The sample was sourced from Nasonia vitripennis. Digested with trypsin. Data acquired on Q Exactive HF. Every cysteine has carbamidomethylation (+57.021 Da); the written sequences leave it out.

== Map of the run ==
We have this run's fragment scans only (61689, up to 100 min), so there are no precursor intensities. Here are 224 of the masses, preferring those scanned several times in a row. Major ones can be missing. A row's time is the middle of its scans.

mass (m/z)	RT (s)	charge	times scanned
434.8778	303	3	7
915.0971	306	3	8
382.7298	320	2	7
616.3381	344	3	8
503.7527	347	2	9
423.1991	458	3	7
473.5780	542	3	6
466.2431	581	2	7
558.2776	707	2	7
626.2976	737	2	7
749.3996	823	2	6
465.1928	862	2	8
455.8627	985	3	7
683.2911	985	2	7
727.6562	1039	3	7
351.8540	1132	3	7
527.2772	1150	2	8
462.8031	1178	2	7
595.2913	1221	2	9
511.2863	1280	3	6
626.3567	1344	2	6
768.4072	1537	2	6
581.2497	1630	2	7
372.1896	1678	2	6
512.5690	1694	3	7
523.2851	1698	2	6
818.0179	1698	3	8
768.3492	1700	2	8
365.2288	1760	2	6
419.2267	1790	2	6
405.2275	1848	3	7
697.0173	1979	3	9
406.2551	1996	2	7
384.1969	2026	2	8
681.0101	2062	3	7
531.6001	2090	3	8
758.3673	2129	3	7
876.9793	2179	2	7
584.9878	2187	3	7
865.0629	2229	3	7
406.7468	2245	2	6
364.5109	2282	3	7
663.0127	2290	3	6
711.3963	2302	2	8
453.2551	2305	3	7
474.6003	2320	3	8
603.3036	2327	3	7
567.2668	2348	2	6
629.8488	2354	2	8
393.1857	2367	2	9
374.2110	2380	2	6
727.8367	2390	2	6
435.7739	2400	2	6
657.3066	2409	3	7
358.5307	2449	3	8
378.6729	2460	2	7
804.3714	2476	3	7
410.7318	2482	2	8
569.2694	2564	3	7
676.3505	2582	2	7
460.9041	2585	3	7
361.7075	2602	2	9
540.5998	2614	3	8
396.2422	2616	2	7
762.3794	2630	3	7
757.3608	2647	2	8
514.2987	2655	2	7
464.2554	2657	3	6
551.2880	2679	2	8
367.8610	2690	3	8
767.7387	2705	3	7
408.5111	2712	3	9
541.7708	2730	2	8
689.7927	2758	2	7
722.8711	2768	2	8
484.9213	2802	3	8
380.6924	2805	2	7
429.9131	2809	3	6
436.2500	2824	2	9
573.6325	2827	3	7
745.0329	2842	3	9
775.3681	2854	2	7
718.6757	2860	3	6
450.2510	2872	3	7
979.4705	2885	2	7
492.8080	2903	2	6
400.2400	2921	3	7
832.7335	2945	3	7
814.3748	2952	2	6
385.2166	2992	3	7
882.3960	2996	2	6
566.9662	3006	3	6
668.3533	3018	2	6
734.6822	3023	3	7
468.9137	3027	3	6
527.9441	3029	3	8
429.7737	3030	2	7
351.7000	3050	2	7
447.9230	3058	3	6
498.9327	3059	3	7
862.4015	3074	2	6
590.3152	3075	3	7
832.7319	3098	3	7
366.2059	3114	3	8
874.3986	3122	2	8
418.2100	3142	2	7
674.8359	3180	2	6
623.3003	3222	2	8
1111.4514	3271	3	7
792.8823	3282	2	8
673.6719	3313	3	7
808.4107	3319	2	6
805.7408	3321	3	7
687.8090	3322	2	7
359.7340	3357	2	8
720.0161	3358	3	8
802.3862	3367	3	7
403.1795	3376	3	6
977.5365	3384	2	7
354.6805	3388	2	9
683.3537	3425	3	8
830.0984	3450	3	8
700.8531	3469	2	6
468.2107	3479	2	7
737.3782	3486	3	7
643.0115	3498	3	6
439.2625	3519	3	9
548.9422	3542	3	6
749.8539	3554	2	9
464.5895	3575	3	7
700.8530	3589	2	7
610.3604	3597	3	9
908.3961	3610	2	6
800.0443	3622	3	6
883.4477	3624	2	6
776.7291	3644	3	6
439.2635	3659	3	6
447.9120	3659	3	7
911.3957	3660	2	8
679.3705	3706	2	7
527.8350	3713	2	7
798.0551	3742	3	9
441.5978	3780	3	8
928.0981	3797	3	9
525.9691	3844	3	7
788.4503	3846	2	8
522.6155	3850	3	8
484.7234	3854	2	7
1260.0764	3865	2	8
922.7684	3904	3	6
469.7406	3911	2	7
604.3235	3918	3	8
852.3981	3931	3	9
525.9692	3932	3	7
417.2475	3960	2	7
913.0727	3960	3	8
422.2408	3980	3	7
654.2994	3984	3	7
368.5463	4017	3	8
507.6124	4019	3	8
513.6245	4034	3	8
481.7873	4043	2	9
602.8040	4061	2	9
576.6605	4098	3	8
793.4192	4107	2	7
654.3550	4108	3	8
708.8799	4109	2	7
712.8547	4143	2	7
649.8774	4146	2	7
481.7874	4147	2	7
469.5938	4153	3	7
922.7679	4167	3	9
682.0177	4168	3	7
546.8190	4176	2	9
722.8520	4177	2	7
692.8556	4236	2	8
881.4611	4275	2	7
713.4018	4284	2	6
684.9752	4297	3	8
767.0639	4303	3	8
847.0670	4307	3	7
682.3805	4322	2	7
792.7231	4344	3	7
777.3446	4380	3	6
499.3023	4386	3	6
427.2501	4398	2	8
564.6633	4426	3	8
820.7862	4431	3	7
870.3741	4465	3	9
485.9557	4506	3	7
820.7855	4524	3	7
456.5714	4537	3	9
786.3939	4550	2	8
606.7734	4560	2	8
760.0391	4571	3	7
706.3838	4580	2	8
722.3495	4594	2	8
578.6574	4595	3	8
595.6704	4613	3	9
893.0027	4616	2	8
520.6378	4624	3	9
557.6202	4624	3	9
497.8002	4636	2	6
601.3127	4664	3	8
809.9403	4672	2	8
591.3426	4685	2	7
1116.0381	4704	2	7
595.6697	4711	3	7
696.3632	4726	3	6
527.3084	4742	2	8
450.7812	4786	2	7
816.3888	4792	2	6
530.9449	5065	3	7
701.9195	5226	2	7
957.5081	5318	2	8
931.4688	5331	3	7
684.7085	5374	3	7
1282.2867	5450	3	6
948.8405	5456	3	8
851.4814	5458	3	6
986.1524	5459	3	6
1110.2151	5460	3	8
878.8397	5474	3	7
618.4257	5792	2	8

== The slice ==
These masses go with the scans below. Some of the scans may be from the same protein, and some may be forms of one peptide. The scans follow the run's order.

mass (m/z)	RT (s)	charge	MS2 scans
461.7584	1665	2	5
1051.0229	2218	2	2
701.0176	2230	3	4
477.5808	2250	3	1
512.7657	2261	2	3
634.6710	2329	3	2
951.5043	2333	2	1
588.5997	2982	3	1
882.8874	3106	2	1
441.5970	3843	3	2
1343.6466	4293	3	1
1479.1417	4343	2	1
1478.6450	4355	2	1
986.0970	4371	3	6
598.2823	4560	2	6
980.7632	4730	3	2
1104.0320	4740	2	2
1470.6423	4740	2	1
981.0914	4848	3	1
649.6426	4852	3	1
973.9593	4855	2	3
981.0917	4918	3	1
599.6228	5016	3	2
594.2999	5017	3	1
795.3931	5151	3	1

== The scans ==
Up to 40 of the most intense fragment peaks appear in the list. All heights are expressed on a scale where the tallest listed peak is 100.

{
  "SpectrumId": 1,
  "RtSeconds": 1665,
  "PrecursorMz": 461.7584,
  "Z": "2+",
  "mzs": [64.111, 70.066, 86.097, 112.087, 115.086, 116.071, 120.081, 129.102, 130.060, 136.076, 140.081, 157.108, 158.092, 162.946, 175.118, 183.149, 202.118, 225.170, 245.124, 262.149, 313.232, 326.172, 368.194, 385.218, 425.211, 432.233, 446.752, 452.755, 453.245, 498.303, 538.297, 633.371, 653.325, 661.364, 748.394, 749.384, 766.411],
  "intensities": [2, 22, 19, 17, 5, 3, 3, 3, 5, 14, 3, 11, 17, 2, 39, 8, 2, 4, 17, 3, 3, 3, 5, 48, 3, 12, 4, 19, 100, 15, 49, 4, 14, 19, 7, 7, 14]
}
Proposed peptide: RLDLYSR - almost certain
Assignments:
  86.10 immonium L/I
  112.09 immonium R-NH3
  136.08 immonium Y
  157.11 y1-H2O+
  158.09 y1-NH3+
  175.12 y1+
  245.12 y2-NH3+
  262.15 y2+
  368.19 b3-NH3+
  385.22 b3+
  425.21 y3+
  452.76 parent-H2O++
  453.25 parent-NH3++
  498.30 b4+
  538.30 y4+
  633.37 a5+
  653.33 y5+
  661.36 b5+
  748.39 b6+
  749.38 y6-NH3+
  766.41 y6+

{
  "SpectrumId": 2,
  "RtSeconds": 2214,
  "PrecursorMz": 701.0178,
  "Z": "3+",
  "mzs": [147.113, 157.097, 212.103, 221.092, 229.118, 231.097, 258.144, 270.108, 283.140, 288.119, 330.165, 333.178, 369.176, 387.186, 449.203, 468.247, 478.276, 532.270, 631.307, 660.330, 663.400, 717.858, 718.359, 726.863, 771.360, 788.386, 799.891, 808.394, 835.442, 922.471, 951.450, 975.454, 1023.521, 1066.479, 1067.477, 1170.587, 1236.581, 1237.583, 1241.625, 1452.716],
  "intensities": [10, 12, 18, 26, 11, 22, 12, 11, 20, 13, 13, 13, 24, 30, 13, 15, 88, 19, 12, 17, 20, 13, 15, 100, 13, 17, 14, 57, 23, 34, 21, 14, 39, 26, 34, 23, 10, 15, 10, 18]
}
Proposed peptide: VGTEVYPNAFTSGDGKPPHK - almost certain
Assignments:
  147.11 y1+
  157.10 b2+
  212.10 int PN
  229.12 int EV
  231.10 int TE
  258.14 b3+
  270.11 int GTE-H2O
  283.14 int PNA
  288.12 int GTE
  330.17 int TEV
  369.18 b4-H2O+
  387.19 b4+
  468.25 b5-H2O+
  478.28 y4+
  631.31 b6-H2O+
  717.86 y14-H2O++
  718.36 y14-H2O++ 13C
  726.86 y14++
  808.39 y15++
  835.44 y8+
  922.47 y9+
  1023.52 y10+
  1170.59 y11+
  1241.63 y12+
  1452.72 y14+
Probable co-eluting peptide: YGLDYQQAQGEK, charge 2, m/z 700.33; its peaks: b2+ 221.09, y3+ 333.18, b4+ 449.20, y5+ 532.27, y6+ 660.33, y7+ 788.39, y8+ 951.45, y9+ 1066.48, b9+ 1067.48, y11+ 1236.58

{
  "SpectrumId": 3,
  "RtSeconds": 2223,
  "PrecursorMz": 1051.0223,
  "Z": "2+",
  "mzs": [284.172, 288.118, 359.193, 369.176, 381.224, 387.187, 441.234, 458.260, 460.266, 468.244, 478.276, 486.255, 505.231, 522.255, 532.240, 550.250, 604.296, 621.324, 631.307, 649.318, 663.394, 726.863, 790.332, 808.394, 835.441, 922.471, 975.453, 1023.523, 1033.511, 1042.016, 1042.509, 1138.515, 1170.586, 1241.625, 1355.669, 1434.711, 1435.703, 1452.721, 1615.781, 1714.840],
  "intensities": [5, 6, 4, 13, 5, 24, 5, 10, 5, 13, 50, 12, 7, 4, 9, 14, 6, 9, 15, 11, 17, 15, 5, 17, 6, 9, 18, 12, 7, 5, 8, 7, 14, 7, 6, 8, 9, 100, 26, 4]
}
The same neutral mass as scan 2, in a different charge state and at about the same time. The peaks in common include that scan's y8+, y9+, y10+, y11+, y12+, y14+, y14++ and y15++.
Proposed peptide: VGTEVYPNAFTSGDGKPPHK - almost certain
Assignments:
  284.17 y2+
  288.12 int GTE
  359.19 a4+
  369.18 b4-H2O+
  381.22 y3+
  387.19 b4+
  458.26 a5+
  460.27 y4-H2O+
  468.24 b5-H2O+
  478.28 y4+
  486.26 b5+
  621.32 a6+
  631.31 b6-H2O+
  649.32 b6+
  663.39 y6+
  726.86 y14++
  808.39 y15++
  835.44 y8+
  922.47 y9+
  1023.52 y10+
  1042.02 parent-H2O++
  1042.51 parent-NH3++
  1170.59 y11+
  1241.63 y12+
  1355.67 y13+
  1434.71 y14-H2O+
  1435.70 y14-NH3+
  1452.72 y14+
  1615.78 y15+
  1714.84 y16+

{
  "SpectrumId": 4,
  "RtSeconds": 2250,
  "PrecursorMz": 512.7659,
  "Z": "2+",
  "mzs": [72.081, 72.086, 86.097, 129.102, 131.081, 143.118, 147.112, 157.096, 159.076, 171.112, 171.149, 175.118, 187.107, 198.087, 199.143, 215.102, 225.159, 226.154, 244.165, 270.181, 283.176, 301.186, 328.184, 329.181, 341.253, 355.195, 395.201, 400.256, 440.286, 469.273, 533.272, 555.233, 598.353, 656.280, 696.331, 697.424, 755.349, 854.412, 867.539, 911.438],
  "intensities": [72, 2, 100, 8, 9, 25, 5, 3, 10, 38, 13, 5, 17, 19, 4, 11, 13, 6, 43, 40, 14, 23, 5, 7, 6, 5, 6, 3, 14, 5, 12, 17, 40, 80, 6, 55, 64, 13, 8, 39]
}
Proposed peptide: IGVVTCYGR - almost certain
Assignments:
  72.08 immonium V
  86.10 immonium L/I
  129.10 int GV-CO
  143.12 a2+
  157.10 int GV
  171.11 b2+
  171.15 int VV-CO
  175.12 y1+
  199.14 int VV
  270.18 b3+
  395.20 y3+
  555.23 y4+
  656.28 y5+
  755.35 y6+
  854.41 y7+
  911.44 y8+
Probable co-eluting peptide: GTGIVSAPVPK, charge 2, m/z 513.30; its peaks: y1+ 147.11, b2+ 159.08, y2+ 244.17, b4+ 329.18, y4+ 440.29, y6+ 598.35, y7+ 697.42

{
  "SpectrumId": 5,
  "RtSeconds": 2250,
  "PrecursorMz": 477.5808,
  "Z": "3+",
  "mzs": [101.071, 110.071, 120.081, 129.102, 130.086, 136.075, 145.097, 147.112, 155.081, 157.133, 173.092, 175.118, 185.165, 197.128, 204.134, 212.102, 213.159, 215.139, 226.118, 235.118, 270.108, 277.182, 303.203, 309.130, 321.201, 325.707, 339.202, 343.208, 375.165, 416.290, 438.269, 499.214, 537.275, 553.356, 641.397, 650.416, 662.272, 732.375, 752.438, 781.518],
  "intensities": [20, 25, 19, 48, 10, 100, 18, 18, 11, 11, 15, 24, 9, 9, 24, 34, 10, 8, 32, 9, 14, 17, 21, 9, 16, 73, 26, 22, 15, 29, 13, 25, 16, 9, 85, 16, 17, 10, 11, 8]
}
Proposed peptide: ATDPNYQPQIVGK - almost certain
Assignments:
  101.07 immonium Q
  129.10 y1-H2O+
  130.09 y1-NH3+
  136.08 immonium Y
  145.10 a2+
  147.11 y1+
  155.08 b2-H2O+
  173.09 b2+
  185.17 int IV-CO
  204.13 y2+
  212.10 int PN
  213.16 int IV
  226.12 int QP
  270.11 b3-H2O+
  303.20 y3+
  321.20 y6++
  339.20 int PQI
  375.17 int PNY
  416.29 y4+
  438.27 int PQIV
  499.21 b5+
  641.40 y6+
  662.27 b6+

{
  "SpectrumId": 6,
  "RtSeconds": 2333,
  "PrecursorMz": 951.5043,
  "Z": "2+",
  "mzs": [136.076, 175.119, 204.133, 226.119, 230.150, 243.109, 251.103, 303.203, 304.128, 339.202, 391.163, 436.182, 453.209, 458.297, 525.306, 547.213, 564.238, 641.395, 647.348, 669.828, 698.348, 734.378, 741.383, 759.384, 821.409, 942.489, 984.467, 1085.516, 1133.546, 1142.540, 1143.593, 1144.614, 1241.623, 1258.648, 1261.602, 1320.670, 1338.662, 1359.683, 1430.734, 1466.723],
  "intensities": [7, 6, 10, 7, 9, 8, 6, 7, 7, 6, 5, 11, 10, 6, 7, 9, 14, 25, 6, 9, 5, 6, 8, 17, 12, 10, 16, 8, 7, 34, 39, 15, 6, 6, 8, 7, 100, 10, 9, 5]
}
Relative to scan 5, this peptide measures about 471.27 Da heavier. Recurring here: scan 5's y2+, y3+ and y6+. Moved by the same mass: scan 5's b6+ to 1133.55 (b10+ here).
Proposed peptide: ELTKATDPNYQPQIVGK - almost certain
Assignments:
  136.08 immonium Y
  204.13 y2+
  303.20 y3+
  339.20 int PQI
  525.31 b5-H2O+
  641.40 y6+
  741.38 b7-H2O+
  759.38 b7+
  942.49 parent-H2O++
  1133.55 b10+
  1241.62 y11-NH3+
  1258.65 y11+
  1261.60 b11+
  1359.68 y12+
  1430.73 y13+
Probable co-eluting peptide: YSANQPVGTYSSGSASGIR, charge 2, m/z 951.45; its peaks: y1+ 175.12, b2+ 251.10, b4+ 436.18, b5+ 564.24, y7+ 647.35, y8+ 734.38, y9+ 821.41, y10+ 984.47, y11+ 1085.52, y12+ 1142.54, y14+ 1338.66, y15+ 1466.72

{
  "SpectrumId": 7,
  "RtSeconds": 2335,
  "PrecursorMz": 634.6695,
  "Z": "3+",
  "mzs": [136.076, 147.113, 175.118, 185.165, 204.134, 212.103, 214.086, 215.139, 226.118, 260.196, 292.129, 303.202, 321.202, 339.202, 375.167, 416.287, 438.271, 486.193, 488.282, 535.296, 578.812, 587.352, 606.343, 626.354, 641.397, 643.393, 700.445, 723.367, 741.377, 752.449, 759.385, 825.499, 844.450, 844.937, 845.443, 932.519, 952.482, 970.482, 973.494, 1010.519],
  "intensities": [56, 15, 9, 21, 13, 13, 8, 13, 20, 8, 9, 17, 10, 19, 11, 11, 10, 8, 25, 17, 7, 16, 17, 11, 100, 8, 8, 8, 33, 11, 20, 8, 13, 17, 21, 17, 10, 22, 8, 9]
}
The same neutral mass as scan 6, in a different charge state and at about the same time. Shared peaks include that scan's b7+, y2+, y3+ and y6+.
Proposed peptide: ELTKATDPNYQPQIVGK - highly likely
Assignments:
  136.08 immonium Y
  147.11 y1+
  204.13 y2+
  212.10 int PN
  215.14 a2+
  226.12 int QP
  292.13 int YQ
  303.20 y3+
  321.20 y6++
  339.20 int PQI
  375.17 int PNY
  416.29 y4+
  438.27 int PQIV
  626.35 b6-H2O+
  641.40 y6+
  741.38 b7-H2O+
  759.39 b7+
  932.52 y8+
  970.48 b9+

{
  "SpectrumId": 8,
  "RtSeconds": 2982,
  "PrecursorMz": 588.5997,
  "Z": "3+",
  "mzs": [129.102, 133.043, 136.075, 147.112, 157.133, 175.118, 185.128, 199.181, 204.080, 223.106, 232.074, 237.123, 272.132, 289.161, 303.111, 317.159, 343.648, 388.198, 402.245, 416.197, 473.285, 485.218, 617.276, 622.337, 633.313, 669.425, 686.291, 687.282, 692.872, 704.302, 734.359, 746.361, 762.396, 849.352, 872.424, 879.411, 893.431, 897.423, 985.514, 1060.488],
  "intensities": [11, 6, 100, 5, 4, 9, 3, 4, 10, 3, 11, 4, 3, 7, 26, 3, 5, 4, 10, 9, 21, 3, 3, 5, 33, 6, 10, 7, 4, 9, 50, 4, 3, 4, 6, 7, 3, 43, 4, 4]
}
Proposed peptide: CAAISNSYYTCAINR - almost certain
Assignments:
  133.04 a1+
  136.08 immonium Y
  157.13 int AI-CO
  175.12 y1+
  185.13 int AI
  204.08 a2+
  232.07 b2+
  272.13 y2-NH3+
  289.16 y2+
  303.11 b3+
  317.16 y5++
  388.20 a4+
  402.25 y3+
  416.20 b4+
  473.29 y4+
  485.22 b5-H2O+
  617.28 b6+
  633.31 y5+
  686.29 b7-H2O+
  687.28 b7-NH3+
  704.30 b7+
  734.36 y6+
  849.35 b8-H2O+
  879.41 y7-H2O+
  897.42 y7+
  1060.49 y8+

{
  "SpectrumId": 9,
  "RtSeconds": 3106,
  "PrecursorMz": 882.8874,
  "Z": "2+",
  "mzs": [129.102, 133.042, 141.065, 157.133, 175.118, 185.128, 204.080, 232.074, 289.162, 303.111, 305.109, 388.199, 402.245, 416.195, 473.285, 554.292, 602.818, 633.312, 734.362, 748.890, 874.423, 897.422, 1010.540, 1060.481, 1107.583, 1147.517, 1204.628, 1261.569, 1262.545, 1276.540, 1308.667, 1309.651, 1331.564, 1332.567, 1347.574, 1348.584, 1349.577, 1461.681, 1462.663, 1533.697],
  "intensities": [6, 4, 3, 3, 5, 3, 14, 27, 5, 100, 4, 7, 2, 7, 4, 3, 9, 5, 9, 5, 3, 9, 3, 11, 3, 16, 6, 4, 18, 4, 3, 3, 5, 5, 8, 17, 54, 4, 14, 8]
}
Compared with scan 8, the neutral mass is about 0.98 Da heavier. Recurring here: that scan's y1+, y2+, y3+, y4+, y5+, y6+, y7+ and y8+.
Proposed peptide: CAAISN[+0.9840]SYYTCAINR - almost certain
Assignments:
  133.04 a1+
  157.13 int AI-CO
  175.12 y1+
  185.13 int AI
  204.08 a2+
  232.07 b2+
  289.16 y2+
  303.11 b3+
  388.20 a4+
  402.25 y3+
  416.20 b4+
  473.29 y4+
  633.31 y5+
  734.36 y6+
  897.42 y7+
  1060.48 y8+
  1147.52 y9+
  1262.55 y10+
  1331.56 y11-H2O+
  1332.57 y11-H2O+ 13C
  1349.58 y11+
  1462.66 y12+
  1533.70 y13+

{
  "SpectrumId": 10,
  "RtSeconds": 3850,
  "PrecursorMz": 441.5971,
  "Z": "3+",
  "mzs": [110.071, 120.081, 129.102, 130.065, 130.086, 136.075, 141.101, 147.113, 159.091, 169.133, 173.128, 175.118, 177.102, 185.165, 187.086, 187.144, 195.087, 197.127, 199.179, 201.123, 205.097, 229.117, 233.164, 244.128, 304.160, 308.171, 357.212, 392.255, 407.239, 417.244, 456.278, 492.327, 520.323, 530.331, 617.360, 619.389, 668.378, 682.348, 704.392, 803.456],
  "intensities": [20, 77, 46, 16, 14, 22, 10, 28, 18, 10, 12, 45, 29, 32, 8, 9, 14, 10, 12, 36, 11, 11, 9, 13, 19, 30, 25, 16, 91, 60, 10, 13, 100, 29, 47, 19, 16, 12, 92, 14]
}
Proposed peptide: HGIVIVSSILER - almost certain
Assignments:
  110.07 immonium H
  173.13 int SI-CO
  175.12 y1+
  195.09 b2+
  201.12 int SI
  304.16 y2+
  308.17 b3+
  407.24 b4+
  417.24 y3+
  492.33 a5+
  520.32 b5+
  530.33 y4+
  617.36 y5+
  619.39 b6+
  704.39 y6+
  803.46 y7+

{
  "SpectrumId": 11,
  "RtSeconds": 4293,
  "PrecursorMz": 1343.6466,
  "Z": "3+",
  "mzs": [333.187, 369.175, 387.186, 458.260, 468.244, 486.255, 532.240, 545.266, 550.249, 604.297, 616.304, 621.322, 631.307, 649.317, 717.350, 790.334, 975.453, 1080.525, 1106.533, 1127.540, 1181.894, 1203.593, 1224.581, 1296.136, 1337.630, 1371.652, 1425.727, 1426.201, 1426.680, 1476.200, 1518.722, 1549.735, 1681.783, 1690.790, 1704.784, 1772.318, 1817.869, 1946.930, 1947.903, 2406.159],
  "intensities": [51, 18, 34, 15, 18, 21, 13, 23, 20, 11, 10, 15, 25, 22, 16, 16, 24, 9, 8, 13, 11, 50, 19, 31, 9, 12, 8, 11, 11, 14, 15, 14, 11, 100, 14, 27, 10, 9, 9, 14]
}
Relative to scan 2, this peptide measures about 1927.89 Da heavier. Shared peaks include scan 2's b4+. Shifted by that mass, divided by the ion's charge: that scan's y4+ to 2406.16 (y22+ here), y14++ to 1690.79 (y32++ here), y15++ to 1772.32 (y33++ here).
Proposed peptide: VGTEVYPNAFTSGDGKPPHKELGEFFGSSYITAPDGTR - almost certain
Assignments:
  333.19 y3+
  369.18 b4-H2O+
  387.19 b4+
  458.26 a5+
  468.24 b5-H2O+
  486.26 b5+
  545.27 y5+
  616.30 y6+
  621.32 a6+
  631.31 b6-H2O+
  649.32 b6+
  717.35 y7+
  1080.53 y10+
  1106.53 b21++
  1203.59 y22++
  1224.58 y12+
  1296.14 y24++
  1337.63 parent-H2O+++
  1371.65 y13+
  1476.20 y28++
  1518.72 y14+
  1549.74 y29++
  1681.78 y32-H2O++
  1690.79 y32++
  1704.78 y16+
  1772.32 y33++
  1817.87 b18+
  1946.93 y18+
  2406.16 y22+

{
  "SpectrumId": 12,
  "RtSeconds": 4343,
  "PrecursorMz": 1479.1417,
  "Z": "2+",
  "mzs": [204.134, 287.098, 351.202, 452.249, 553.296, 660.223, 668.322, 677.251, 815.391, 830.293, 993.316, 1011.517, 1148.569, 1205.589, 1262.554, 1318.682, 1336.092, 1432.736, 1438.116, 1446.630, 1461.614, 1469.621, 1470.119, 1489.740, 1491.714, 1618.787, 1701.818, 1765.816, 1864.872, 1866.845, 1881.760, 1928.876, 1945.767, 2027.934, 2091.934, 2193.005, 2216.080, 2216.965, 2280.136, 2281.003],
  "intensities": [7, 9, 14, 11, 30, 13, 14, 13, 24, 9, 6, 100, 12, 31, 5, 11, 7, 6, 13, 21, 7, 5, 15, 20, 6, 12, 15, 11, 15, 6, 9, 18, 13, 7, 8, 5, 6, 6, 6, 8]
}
Proposed peptide: NGDFNESTYYM[+15.9949]EGNLGHPVFDTTFGK at M+1 - almost certain
Assignments:
  204.13 y2+
  287.10 b3+
  351.20 y3+
  452.25 y4+
  553.30 y5+
  660.22 b6-NH3+
  668.32 y6+
  677.25 b6+
  815.39 y7+
  1011.52 y9+
  1148.57 y10+
  1205.59 y11+
  1318.68 y12+
  1446.63 parent-CH4SO++
  1469.62 parent-H2O++
  1470.12 parent-NH3++
  1489.74 y14+
  1618.79 y15+
  1701.82 y16-CH4SO+
  1765.82 y16+
  1864.87 y17-CH4SO+
  1881.76 b17-CH4SO+
  1928.88 y17+
  1945.77 b17+
  2027.93 y18-CH4SO+
  2091.93 y18+
  2193.01 y19+

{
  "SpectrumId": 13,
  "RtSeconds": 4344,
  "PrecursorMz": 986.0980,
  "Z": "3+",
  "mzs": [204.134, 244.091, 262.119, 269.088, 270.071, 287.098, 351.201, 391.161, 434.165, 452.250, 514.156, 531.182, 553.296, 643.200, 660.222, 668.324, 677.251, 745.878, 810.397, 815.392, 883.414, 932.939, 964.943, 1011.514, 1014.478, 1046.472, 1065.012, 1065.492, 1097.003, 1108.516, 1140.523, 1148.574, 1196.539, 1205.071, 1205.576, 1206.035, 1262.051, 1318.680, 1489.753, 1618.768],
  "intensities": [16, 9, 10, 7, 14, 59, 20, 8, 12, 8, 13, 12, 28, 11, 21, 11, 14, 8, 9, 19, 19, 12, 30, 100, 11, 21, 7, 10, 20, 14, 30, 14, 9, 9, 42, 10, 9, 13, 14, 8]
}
Proposed peptide: NGDFNESTYYM[+15.9949]EGNLGHPVFDTTFGK - almost certain
Assignments:
  204.13 y2+
  244.09 int NE
  262.12 int FN
  269.09 b3-H2O+
  270.07 b3-NH3+
  287.10 b3+
  351.20 y3+
  391.16 int FNE
  434.17 b4+
  452.25 y4+
  531.18 b5-NH3+
  553.30 y5+
  660.22 b6-NH3+
  668.32 y6+
  677.25 b6+
  815.39 y7+
  883.41 y16++
  932.94 y17-CH4SO++
  964.94 y17++
  1011.51 y9+
  1014.48 y18-CH4SO++
  1046.47 y18++
  1097.00 y19++
  1108.52 y20-CH4SO++
  1140.52 y20++
  1148.57 y10+
  1196.54 y21-NH3++
  1262.05 y22++
  1318.68 y12+
  1489.75 y14+
  1618.77 y15+

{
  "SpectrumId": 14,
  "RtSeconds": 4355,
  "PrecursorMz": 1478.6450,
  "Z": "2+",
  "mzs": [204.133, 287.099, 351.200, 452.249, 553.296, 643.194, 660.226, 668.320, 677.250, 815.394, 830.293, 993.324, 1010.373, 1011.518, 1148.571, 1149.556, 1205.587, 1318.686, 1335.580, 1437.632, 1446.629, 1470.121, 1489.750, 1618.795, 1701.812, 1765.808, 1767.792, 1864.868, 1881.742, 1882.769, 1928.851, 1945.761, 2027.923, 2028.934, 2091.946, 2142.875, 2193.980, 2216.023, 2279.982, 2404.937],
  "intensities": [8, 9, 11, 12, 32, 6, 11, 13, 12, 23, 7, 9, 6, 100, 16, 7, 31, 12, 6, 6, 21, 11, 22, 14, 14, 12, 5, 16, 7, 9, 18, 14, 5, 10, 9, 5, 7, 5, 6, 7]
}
The same neutral mass as scan 13, in a different charge state and at about the same time. Recurring here: that scan's y5+, y6+, y7+, y9+, y10+, y12+, y14+ and y15+.
Proposed peptide: NGDFNESTYYM[+15.9949]EGNLGHPVFDTTFGK - almost certain
Assignments:
  204.13 y2+
  287.10 b3+
  351.20 y3+
  452.25 y4+
  553.30 y5+
  660.23 b6-NH3+
  668.32 y6+
  677.25 b6+
  815.39 y7+
  1010.37 b9-H2O+
  1011.52 y9+
  1148.57 y10+
  1205.59 y11+
  1318.69 y12+
  1335.58 y23++
  1446.63 parent-CH4SO++
  1470.12 parent-NH3++
  1489.75 y14+
  1618.80 y15+
  1701.81 y16-CH4SO+
  1765.81 y16+
  1928.85 y17+
  1945.76 b17+
  2091.95 y18+
  2216.02 y20-CH4SO+
  2279.98 y20+

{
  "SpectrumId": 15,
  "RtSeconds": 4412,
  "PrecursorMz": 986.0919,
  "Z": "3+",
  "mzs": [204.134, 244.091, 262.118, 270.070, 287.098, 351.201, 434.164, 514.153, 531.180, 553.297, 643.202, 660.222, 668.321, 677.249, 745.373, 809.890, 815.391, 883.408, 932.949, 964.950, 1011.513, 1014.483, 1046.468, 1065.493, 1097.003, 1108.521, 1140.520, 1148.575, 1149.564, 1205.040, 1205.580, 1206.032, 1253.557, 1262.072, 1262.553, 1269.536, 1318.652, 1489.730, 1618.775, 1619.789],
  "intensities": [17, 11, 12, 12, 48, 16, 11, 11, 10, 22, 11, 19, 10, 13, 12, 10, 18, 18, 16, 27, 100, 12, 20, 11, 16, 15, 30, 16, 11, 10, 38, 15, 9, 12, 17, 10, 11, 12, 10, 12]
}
Same precursor as scan 13. The peaks in common include scan 13's y14+, y15+, y16++, y17++, y18++, y19++, y20++ and y22++.
Proposed peptide: NGDFNESTYYM[+15.9949]EGNLGHPVFDTTFGK - almost certain
Assignments:
  204.13 y2+
  244.09 int NE
  262.12 int FN
  270.07 b3-NH3+
  287.10 b3+
  351.20 y3+
  434.16 b4+
  531.18 b5-NH3+
  553.30 y5+
  660.22 b6-NH3+
  668.32 y6+
  677.25 b6+
  745.37 y14++
  809.89 y15++
  815.39 y7+
  883.41 y16++
  932.95 y17-CH4SO++
  964.95 y17++
  1011.51 y9+
  1046.47 y18++
  1097.00 y19++
  1108.52 y20-CH4SO++
  1140.52 y20++
  1148.58 y10+
  1205.04 y21++
  1205.58 y11+
  1253.56 y22-NH3++
  1262.07 y22++
  1489.73 y14+
  1618.78 y15+
  1619.79 y15+ 13C

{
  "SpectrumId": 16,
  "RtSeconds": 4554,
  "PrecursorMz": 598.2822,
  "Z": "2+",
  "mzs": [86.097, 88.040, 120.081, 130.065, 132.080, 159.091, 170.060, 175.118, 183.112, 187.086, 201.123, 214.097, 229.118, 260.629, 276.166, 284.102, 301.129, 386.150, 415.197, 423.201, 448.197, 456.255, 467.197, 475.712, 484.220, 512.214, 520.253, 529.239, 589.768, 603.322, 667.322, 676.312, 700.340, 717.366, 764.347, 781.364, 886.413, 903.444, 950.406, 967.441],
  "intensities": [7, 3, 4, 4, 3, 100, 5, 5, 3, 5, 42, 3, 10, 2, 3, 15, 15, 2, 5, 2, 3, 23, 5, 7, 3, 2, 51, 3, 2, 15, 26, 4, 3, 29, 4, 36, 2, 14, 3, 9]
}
Proposed peptide: DLWNFPM[+15.9949]TR - almost certain
Assignments:
  86.10 immonium L/I
  88.04 a1+
  120.08 immonium F
  159.09 immonium W
  175.12 y1+
  201.12 a2+
  229.12 b2+
  260.63 y4++
  276.17 y2+
  301.13 int WN
  415.20 b3+
  423.20 y3+
  448.20 int WNF
  456.26 y4-CH4SO+
  475.71 y7-NH3++
  512.21 b4-NH3+
  520.25 y4+
  529.24 b4+
  589.77 parent-NH3++
  603.32 y5-CH4SO+
  667.32 y5+
  676.31 b5+
  717.37 y6-CH4SO+
  781.36 y6+
  903.44 y7-CH4SO+
  967.44 y7+

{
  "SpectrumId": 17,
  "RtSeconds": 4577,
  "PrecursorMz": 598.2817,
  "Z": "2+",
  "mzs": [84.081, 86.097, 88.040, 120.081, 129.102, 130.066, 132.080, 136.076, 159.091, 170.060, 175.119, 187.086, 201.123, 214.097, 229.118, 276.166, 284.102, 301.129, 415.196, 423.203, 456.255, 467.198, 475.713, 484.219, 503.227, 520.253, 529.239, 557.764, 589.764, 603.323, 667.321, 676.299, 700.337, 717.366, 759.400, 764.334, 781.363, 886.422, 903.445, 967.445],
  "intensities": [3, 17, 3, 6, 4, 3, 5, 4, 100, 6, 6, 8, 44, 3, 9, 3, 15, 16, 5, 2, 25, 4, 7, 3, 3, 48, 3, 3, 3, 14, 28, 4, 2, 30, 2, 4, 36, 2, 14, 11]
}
Same precursor as scan 16 and at about the same time. Recurring here: that scan's b5+, y1+, y2+, y3+, y4+, y5+, y6+ and y7+.
Proposed peptide: DLWNFPM[+15.9949]TR - almost certain
Assignments:
  86.10 immonium L/I
  88.04 a1+
  120.08 immonium F
  159.09 immonium W
  175.12 y1+
  201.12 a2+
  229.12 b2+
  276.17 y2+
  301.13 int WN
  415.20 b3+
  423.20 y3+
  456.26 y4-CH4SO+
  475.71 y7-NH3++
  484.22 y7++
  503.23 y4-NH3+
  520.25 y4+
  529.24 b4+
  589.76 parent-NH3++
  603.32 y5-CH4SO+
  667.32 y5+
  676.30 b5+
  717.37 y6-CH4SO+
  764.33 y6-NH3+
  781.36 y6+
  903.45 y7-CH4SO+
  967.45 y7+

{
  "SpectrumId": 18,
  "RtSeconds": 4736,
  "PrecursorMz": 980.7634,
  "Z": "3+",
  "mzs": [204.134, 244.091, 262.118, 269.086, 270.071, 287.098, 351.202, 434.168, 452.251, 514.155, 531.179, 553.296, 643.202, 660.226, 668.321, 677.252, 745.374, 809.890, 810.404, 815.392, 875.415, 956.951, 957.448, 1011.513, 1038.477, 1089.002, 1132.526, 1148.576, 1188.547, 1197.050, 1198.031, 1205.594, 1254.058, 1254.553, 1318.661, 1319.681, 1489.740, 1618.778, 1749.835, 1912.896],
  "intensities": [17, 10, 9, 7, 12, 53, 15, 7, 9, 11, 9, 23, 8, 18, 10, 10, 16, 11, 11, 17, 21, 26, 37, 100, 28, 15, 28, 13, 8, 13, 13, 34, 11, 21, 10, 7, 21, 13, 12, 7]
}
Compared with scan 15, this peptide measures about 15.99 Da lighter. The peaks in common include scan 15's y7+, y9+, y10+, y11+, y14+, y14++, y15+ and y15++. Shifted by that mass, divided by the ion's charge: scan 15's y16++ to 875.42, y17++ to 956.95, y18++ to 1038.48, y19++ to 1089.00, y20++ to 1132.53.
Proposed peptide: NGDFNESTYYMEGNLGHPVFDTTFGK - almost certain
Assignments:
  204.13 y2+
  244.09 int NE
  262.12 int FN
  269.09 b3-H2O+
  270.07 b3-NH3+
  287.10 b3+
  351.20 y3+
  434.17 b4+
  452.25 y4+
  531.18 b5-NH3+
  553.30 y5+
  660.23 b6-NH3+
  668.32 y6+
  677.25 b6+
  745.37 y14++
  809.89 y15++
  815.39 y7+
  875.42 y16++
  956.95 y17++
  957.45 y17++ 13C
  1011.51 y9+
  1038.48 y18++
  1089.00 y19++
  1132.53 y20++
  1148.58 y10+
  1197.05 y21++
  1205.59 y11+
  1254.06 y22++
  1254.55 y22++ 13C
  1318.66 y12+
  1489.74 y14+
  1618.78 y15+
  1749.84 y16+
  1912.90 y17+

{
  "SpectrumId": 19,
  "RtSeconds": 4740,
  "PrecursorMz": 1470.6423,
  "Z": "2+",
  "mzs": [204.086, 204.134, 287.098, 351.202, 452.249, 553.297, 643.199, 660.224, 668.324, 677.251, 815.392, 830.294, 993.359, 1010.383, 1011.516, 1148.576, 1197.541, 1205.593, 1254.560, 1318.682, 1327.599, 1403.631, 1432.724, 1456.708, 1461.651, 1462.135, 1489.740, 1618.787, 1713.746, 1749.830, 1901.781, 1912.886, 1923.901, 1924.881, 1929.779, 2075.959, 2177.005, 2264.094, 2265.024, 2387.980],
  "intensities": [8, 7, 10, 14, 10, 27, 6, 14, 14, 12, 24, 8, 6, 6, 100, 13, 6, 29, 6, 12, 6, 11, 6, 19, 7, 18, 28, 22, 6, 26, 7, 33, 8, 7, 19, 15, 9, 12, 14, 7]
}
Same neutral mass as scan 18, at another charge and at about the same time. Shared peaks include that scan's y9+, y10+, y11+, y12+, y14+, y15+, y16+ and y17+.
Proposed peptide: NGDFNESTYYMEGNLGHPVFDTTFGK - almost certain
Assignments:
  204.13 y2+
  287.10 b3+
  351.20 y3+
  452.25 y4+
  553.30 y5+
  660.22 b6-NH3+
  668.32 y6+
  677.25 b6+
  815.39 y7+
  1010.38 b9-H2O+
  1011.52 y9+
  1148.58 y10+
  1205.59 y11+
  1318.68 y12+
  1327.60 y23++
  1432.72 y13+
  1462.14 parent-NH3++
  1489.74 y14+
  1618.79 y15+
  1749.83 y16+
  1901.78 a17+
  1912.89 y17+
  1929.78 b17+
  2075.96 y18+
  2177.01 y19+
  2387.98 b21+

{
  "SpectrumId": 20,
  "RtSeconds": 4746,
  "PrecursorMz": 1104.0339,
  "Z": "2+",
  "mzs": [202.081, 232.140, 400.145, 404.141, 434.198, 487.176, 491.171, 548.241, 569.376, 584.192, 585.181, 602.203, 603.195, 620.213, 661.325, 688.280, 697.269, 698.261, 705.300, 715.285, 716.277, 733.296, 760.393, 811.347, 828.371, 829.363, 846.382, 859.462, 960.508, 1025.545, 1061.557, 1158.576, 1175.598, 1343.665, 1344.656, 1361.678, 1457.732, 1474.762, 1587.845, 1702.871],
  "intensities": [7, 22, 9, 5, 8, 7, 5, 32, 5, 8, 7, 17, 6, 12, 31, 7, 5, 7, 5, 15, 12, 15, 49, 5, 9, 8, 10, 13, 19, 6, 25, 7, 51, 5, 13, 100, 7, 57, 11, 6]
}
Proposed peptide: ESSNSDIIWNTTVVINSDGR - almost certain
Assignments:
  202.08 int SN
  232.14 y2+
  400.15 b4-H2O+
  404.14 int SNSD
  434.20 y4+
  487.18 b5-H2O+
  548.24 y5+
  602.20 b6-H2O+
  620.21 b6+
  661.33 y6+
  705.30 a7+
  715.29 b7-H2O+
  716.28 b7-NH3+
  733.30 b7+
  760.39 y7+
  828.37 b8-H2O+
  829.36 b8-NH3+
  846.38 b8+
  859.46 y8+
  960.51 y9+
  1061.56 y10+
  1158.58 y11-NH3+
  1175.60 y11+
  1343.67 y12-H2O+
  1344.66 y12-NH3+
  1361.68 y12+
  1457.73 y13-NH3+
  1474.76 y13+
  1587.85 y14+
  1702.87 y15+

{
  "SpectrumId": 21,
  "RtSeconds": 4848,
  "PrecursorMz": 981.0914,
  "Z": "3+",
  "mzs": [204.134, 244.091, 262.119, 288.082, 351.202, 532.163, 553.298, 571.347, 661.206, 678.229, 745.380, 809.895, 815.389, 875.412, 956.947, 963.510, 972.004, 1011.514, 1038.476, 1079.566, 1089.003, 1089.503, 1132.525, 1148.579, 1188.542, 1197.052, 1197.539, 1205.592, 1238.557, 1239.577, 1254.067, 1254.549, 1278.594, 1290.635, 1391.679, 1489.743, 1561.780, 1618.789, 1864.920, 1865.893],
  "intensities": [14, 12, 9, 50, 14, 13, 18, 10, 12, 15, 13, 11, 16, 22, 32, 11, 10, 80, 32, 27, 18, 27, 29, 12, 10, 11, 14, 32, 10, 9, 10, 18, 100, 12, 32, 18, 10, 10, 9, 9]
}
Compared with scan 19, the neutral mass is about 0.98 Da heavier. The peaks in common include that scan's y3+, y5+, y7+, y9+, y10+, y11+, y14+ and y15+. Shifted by that mass: scan 19's b3+ to 288.08, b6+ to 678.23.
Proposed peptide: N[+0.9840]GDFNESTYYMEGNLGHPVFDTTFGK - highly likely
Assignments:
  204.13 y2+
  244.09 int NE
  262.12 int FN
  288.08 b3+
  351.20 y3+
  532.16 b5-NH3+
  553.30 y5+
  661.21 b6-NH3+
  678.23 b6+
  745.38 y14++
  809.90 y15++
  815.39 y7+
  875.41 y16++
  956.95 y17++
  1011.51 y9+
  1038.48 y18++
  1089.00 y19++
  1089.50 y19++ 13C
  1132.53 y20++
  1148.58 y10+
  1188.54 y21-NH3++
  1197.05 y21++
  1205.59 y11+
  1254.07 y22++
  1489.74 y14+
  1618.79 y15+

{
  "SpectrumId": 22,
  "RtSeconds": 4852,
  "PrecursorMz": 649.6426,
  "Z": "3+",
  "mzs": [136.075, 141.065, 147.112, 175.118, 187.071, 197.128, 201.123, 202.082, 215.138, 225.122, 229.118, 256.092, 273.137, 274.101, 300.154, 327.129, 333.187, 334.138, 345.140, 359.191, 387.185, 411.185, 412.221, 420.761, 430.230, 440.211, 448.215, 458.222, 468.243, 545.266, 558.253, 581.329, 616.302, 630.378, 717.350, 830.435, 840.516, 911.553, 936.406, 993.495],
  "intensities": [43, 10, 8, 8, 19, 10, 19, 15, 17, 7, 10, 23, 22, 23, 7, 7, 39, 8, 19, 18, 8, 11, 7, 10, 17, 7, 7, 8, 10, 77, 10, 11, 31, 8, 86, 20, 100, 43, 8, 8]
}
Compared with scan 11, the neutral mass is about 2082.01 Da lighter. Recurring here: scan 11's y3+, y5+, y6+ and y7+.
Proposed peptide: ELGEFFGSSYITAPDGTR - almost certain
Assignments:
  136.08 immonium Y
  175.12 y1+
  187.07 int GE
  215.14 a2+
  225.12 b2-H2O+
  256.09 int DGT-H2O
  273.14 y5++
  274.10 int DGT
  300.15 b3+
  333.19 y3+
  334.14 int GEF
  411.19 b4-H2O+
  448.22 y4+
  545.27 y5+
  558.25 b5-H2O+
  616.30 y6+
  717.35 y7+
  830.44 y8+
  936.41 b9-H2O+
  993.50 y9+

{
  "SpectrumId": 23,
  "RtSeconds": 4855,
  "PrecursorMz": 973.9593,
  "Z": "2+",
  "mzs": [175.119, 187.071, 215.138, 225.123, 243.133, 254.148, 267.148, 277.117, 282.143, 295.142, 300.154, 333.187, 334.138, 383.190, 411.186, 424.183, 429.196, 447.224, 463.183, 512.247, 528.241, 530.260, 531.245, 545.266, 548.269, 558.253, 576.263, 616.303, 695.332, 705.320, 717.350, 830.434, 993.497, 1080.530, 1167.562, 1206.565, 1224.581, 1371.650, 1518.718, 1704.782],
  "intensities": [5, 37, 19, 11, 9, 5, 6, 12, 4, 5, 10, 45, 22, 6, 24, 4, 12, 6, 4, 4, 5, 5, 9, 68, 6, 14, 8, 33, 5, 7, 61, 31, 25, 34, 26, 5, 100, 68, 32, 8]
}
Same neutral mass as scan 22, in a different charge state and at about the same time. The peaks in common include scan 22's b3+, y1+, y3+, y5+, y6+, y7+, y8+ and y9+.
Proposed peptide: ELGEFFGSSYITAPDGTR - almost certain
Assignments:
  175.12 y1+
  187.07 int GE
  215.14 a2+
  225.12 b2-H2O+
  243.13 b2+
  267.15 int FF-CO
  277.12 int EF
  282.14 b3-H2O+
  295.14 int FF
  300.15 b3+
  333.19 y3+
  334.14 int GEF
  411.19 b4-H2O+
  424.18 int EFF
  429.20 b4+
  447.22 int LGEF
  528.24 y5-NH3+
  545.27 y5+
  548.27 a5+
  558.25 b5-H2O+
  576.26 b5+
  616.30 y6+
  705.32 b6-H2O+
  717.35 y7+
  830.43 y8+
  993.50 y9+
  1080.53 y10+
  1167.56 y11+
  1206.57 y12-H2O+
  1224.58 y12+
  1371.65 y13+
  1518.72 y14+
  1704.78 y16+

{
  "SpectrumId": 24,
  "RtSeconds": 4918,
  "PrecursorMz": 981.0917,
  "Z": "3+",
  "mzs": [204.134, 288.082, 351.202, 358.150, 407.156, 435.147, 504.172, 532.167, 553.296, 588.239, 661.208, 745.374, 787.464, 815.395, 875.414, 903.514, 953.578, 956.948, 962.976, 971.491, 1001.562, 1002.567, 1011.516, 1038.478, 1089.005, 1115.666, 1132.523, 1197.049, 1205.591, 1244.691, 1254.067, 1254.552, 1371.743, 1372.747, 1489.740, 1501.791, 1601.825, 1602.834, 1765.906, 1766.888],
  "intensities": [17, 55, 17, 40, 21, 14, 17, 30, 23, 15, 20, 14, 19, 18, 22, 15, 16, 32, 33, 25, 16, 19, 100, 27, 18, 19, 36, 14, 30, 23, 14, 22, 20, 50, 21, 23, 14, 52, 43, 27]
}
Same precursor as scan 21. Recurring here: that scan's y14++, y16++, y17++, y18++, y19++, y20++, y21++ and y22++.
Proposed peptide: N[+0.9840]GDFNESTYYMEGNLGHPVFDTTFGK - highly likely
Assignments:
  204.13 y2+
  288.08 b3+
  351.20 y3+
  407.16 a4+
  435.15 b4+
  532.17 b5-NH3+
  553.30 y5+
  661.21 b6-NH3+
  745.37 y14++
  815.40 y7+
  875.41 y16++
  956.95 y17++
  1011.52 y9+
  1038.48 y18++
  1089.01 y19++
  1132.52 y20++
  1197.05 y21++
  1205.59 y11+
  1254.07 y22++
  1489.74 y14+

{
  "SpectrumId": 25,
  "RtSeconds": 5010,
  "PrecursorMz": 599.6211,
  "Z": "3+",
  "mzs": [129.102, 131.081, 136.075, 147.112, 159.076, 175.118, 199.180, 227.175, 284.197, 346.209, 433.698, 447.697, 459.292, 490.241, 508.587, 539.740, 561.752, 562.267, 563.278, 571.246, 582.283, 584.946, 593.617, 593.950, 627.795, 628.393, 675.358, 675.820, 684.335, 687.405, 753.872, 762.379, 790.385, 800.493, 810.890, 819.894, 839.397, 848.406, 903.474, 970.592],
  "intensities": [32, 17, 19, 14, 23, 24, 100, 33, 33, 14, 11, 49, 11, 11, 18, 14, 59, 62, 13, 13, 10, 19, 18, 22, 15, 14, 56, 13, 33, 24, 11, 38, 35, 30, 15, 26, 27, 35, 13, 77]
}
Proposed peptide: TGDGVLIAEIDLNLCR + a calcium ion in place of two protons (+37.947 Da) (site open) - highly likely
Assignments:
  131.08 a2+
  159.08 b2+
  175.12 y1+
  199.18 int LI-CO
  227.18 int LI
  508.59 y13+++
  571.25 y9++
  593.62 parent-H2O+++
  593.95 parent-NH3+++
  627.80 y10++
  675.36 y5+
  675.82 y11-NH3++
  684.34 y11++
  753.87 y13-NH3++
  762.38 y13++
  790.39 y6+
  810.89 y14-H2O++
  819.89 y14++
  839.40 y15-H2O++
  848.41 y15++
  903.47 y7+

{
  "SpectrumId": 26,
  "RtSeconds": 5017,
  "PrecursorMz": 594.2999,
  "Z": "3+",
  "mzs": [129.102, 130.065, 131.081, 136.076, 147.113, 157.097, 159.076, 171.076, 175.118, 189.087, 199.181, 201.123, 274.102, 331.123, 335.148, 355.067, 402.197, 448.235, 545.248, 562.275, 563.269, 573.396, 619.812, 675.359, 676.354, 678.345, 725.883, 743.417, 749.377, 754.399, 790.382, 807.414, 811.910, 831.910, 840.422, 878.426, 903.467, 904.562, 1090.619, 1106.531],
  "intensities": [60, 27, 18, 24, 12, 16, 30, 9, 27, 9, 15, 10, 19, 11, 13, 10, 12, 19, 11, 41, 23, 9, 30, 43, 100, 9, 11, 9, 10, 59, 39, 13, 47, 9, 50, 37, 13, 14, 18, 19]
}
Against scan 25, the neutral mass is about 15.96 Da lighter. The peaks in common include scan 25's b2+, y1+, y5+, y6+ and y7+. Moved by the same mass, divided by the ion's charge: that scan's y9++ to 563.27, y10++ to 619.81, y11++ to 676.35, y13++ to 754.40, y14++ to 811.91.
Proposed peptide: TGDGVLIAEIDLNLCR, carrying a sodium ion in place of a proton (+21.982 Da) at an undetermined site - highly likely
Assignments:
  129.10 int GV-CO
  131.08 a2+
  157.10 int GV
  159.08 b2+
  175.12 y1+
  274.10 b3+
  331.12 b4+
  335.15 y2+
  448.24 y3+
  545.25 y4-NH3+
  562.28 y4+
  563.27 y9++
  619.81 y10++
  675.36 y5+
  676.35 y11++
  725.88 y12++
  754.40 y13++
  790.38 y6+
  811.91 y14++
  831.91 y15-NH3++
  840.42 y15++
  878.43 b9+
  903.47 y7+
  1106.53 b11+

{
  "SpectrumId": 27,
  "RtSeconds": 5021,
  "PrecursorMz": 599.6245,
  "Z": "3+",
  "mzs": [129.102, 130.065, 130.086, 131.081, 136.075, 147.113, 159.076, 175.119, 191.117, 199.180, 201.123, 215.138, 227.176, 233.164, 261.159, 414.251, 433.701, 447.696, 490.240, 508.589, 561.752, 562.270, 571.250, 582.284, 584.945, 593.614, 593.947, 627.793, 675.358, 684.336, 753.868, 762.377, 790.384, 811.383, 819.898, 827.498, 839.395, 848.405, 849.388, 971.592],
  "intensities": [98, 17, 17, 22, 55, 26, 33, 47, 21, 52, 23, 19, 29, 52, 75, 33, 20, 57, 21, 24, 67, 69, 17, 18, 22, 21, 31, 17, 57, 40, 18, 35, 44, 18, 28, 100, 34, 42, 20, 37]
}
The same precursor as scan 25 and at about the same time. A modification may sit on another residue here, which would move the fragments between the two sites. Shared peaks include that scan's y6+, y9++, y10++, y11++, y13++, y13+++, y14++ and y15++.
Proposed peptide: TGDGVLIAEIDLNLCR with a potassium ion in place of a proton (+37.956 Da); the site is not settled - highly likely
Assignments:
  131.08 a2+
  159.08 b2+
  175.12 y1+
  508.59 y13+++
  562.27 y4+
  571.25 y9++
  593.61 parent-H2O+++
  593.95 parent-NH3+++
  627.79 y10++
  675.36 y5+
  684.34 y11++
  753.87 y13-NH3++
  762.38 y13++
  790.38 y6+
  811.38 y14-NH3++
  819.90 y14++
  839.40 y15-H2O++
  848.41 y15++

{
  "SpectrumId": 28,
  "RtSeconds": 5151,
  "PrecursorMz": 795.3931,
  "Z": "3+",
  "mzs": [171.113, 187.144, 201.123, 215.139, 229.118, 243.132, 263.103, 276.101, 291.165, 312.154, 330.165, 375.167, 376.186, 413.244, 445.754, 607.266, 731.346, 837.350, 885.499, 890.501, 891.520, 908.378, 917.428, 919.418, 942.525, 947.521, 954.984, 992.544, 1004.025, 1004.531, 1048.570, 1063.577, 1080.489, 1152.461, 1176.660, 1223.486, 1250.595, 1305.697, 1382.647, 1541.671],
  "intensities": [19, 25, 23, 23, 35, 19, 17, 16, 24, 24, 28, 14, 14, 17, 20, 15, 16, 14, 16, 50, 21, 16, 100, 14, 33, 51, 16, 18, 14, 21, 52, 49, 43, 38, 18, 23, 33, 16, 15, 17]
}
Proposed peptide: YPWNEFAEDALTGPTTTLMVK - highly likely
Assignments:
  445.75 y8++
  837.35 b6+
  890.50 y8+
  947.52 y9+
  1048.57 y10+
  1152.46 b9+
  1223.49 b10+
Probable co-eluting peptide: VAIEIAEQFLAISGK, charge 2, m/z 794.95; its peaks: b2+ 171.11, y3+ 291.17, y9+ 992.54, y10+ 1063.58, y11+ 1176.66, y12+ 1305.70

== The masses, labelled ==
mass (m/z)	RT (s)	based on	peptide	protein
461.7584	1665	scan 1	RLDLYSR	Beta-ureidopropionase (A0A7M7G525)
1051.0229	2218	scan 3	VGTEVYPNAFTSGDGKPPHK	Beta-ureidopropionase (A0A7M7G525)
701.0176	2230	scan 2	VGTEVYPNAFTSGDGKPPHK	Beta-ureidopropionase (A0A7M7G525)
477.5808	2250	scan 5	ATDPNYQPQIVGK	Beta-ureidopropionase (A0A7M7G525)
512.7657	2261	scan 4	IGVVTCYGR	Beta-ureidopropionase (A0A7M7G525)
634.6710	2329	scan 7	ELTKATDPNYQPQIVGK	Beta-ureidopropionase (A0A7M7G525)
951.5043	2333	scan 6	ELTKATDPNYQPQIVGK	Beta-ureidopropionase (A0A7M7G525)
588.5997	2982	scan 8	CAAISNSYYTCAINR	Beta-ureidopropionase (A0A7M7G525)
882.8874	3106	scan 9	CAAISN[+0.9840]SYYTCAINR	Beta-ureidopropionase (A0A7M7G525)
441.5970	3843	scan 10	HGIVIVSSILER	Beta-ureidopropionase (A0A7M7G525)
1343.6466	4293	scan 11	VGTEVYPNAFTSGDGKPPHKELGEFFGSSYITAPDGTR	Beta-ureidopropionase (A0A7M7G525)
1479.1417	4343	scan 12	NGDFNESTYYM[+15.9949]EGNLGHPVFDTTFGK at M+1	Beta-ureidopropionase (A0A7M7G525)
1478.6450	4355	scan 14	NGDFNESTYYM[+15.9949]EGNLGHPVFDTTFGK	Beta-ureidopropionase (A0A7M7G525)
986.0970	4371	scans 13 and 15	NGDFNESTYYM[+15.9949]EGNLGHPVFDTTFGK	Beta-ureidopropionase (A0A7M7G525)
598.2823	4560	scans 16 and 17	DLWNFPM[+15.9949]TR	Beta-ureidopropionase (A0A7M7G525)
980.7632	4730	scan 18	NGDFNESTYYMEGNLGHPVFDTTFGK	Beta-ureidopropionase (A0A7M7G525)
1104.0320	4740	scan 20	ESSNSDIIWNTTVVINSDGR	Beta-ureidopropionase (A0A7M7G525)
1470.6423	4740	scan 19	NGDFNESTYYMEGNLGHPVFDTTFGK	Beta-ureidopropionase (A0A7M7G525)
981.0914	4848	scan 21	N[+0.9840]GDFNESTYYMEGNLGHPVFDTTFGK	Beta-ureidopropionase (A0A7M7G525)
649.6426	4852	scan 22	ELGEFFGSSYITAPDGTR	Beta-ureidopropionase (A0A7M7G525)
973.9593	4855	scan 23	ELGEFFGSSYITAPDGTR	Beta-ureidopropionase (A0A7M7G525)
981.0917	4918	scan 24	N[+0.9840]GDFNESTYYMEGNLGHPVFDTTFGK	Beta-ureidopropionase (A0A7M7G525)
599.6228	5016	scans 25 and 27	TGDGVLIAEIDLNLCR with a calcium ion in place of two protons (+37.947 Da); the site is not settled	Beta-ureidopropionase (A0A7M7G525)
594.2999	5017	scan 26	TGDGVLIAEIDLNLCR plus a sodium ion in place of a proton (+21.982 Da), site not determined	Beta-ureidopropionase (A0A7M7G525)
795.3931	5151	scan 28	YPWNEFAEDALTGPTTTLMVK	Beta-ureidopropionase (A0A7M7G525)

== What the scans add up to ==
- Scans 1, 2, 3, 4, 5, 6, 7, 8, 9, 10, 11, 12, 13, 14, 15, 16, 17, 18, 19, 20, 21, 22, 23, 24, 25, 26, 27 and 28: 14 peptides of Beta-ureidopropionase (100113520, A0A7M7G525). These scans cover residues 127-147, 152-183, 196-230, 268-320, 327-342 and 346-378 of its 378 residues.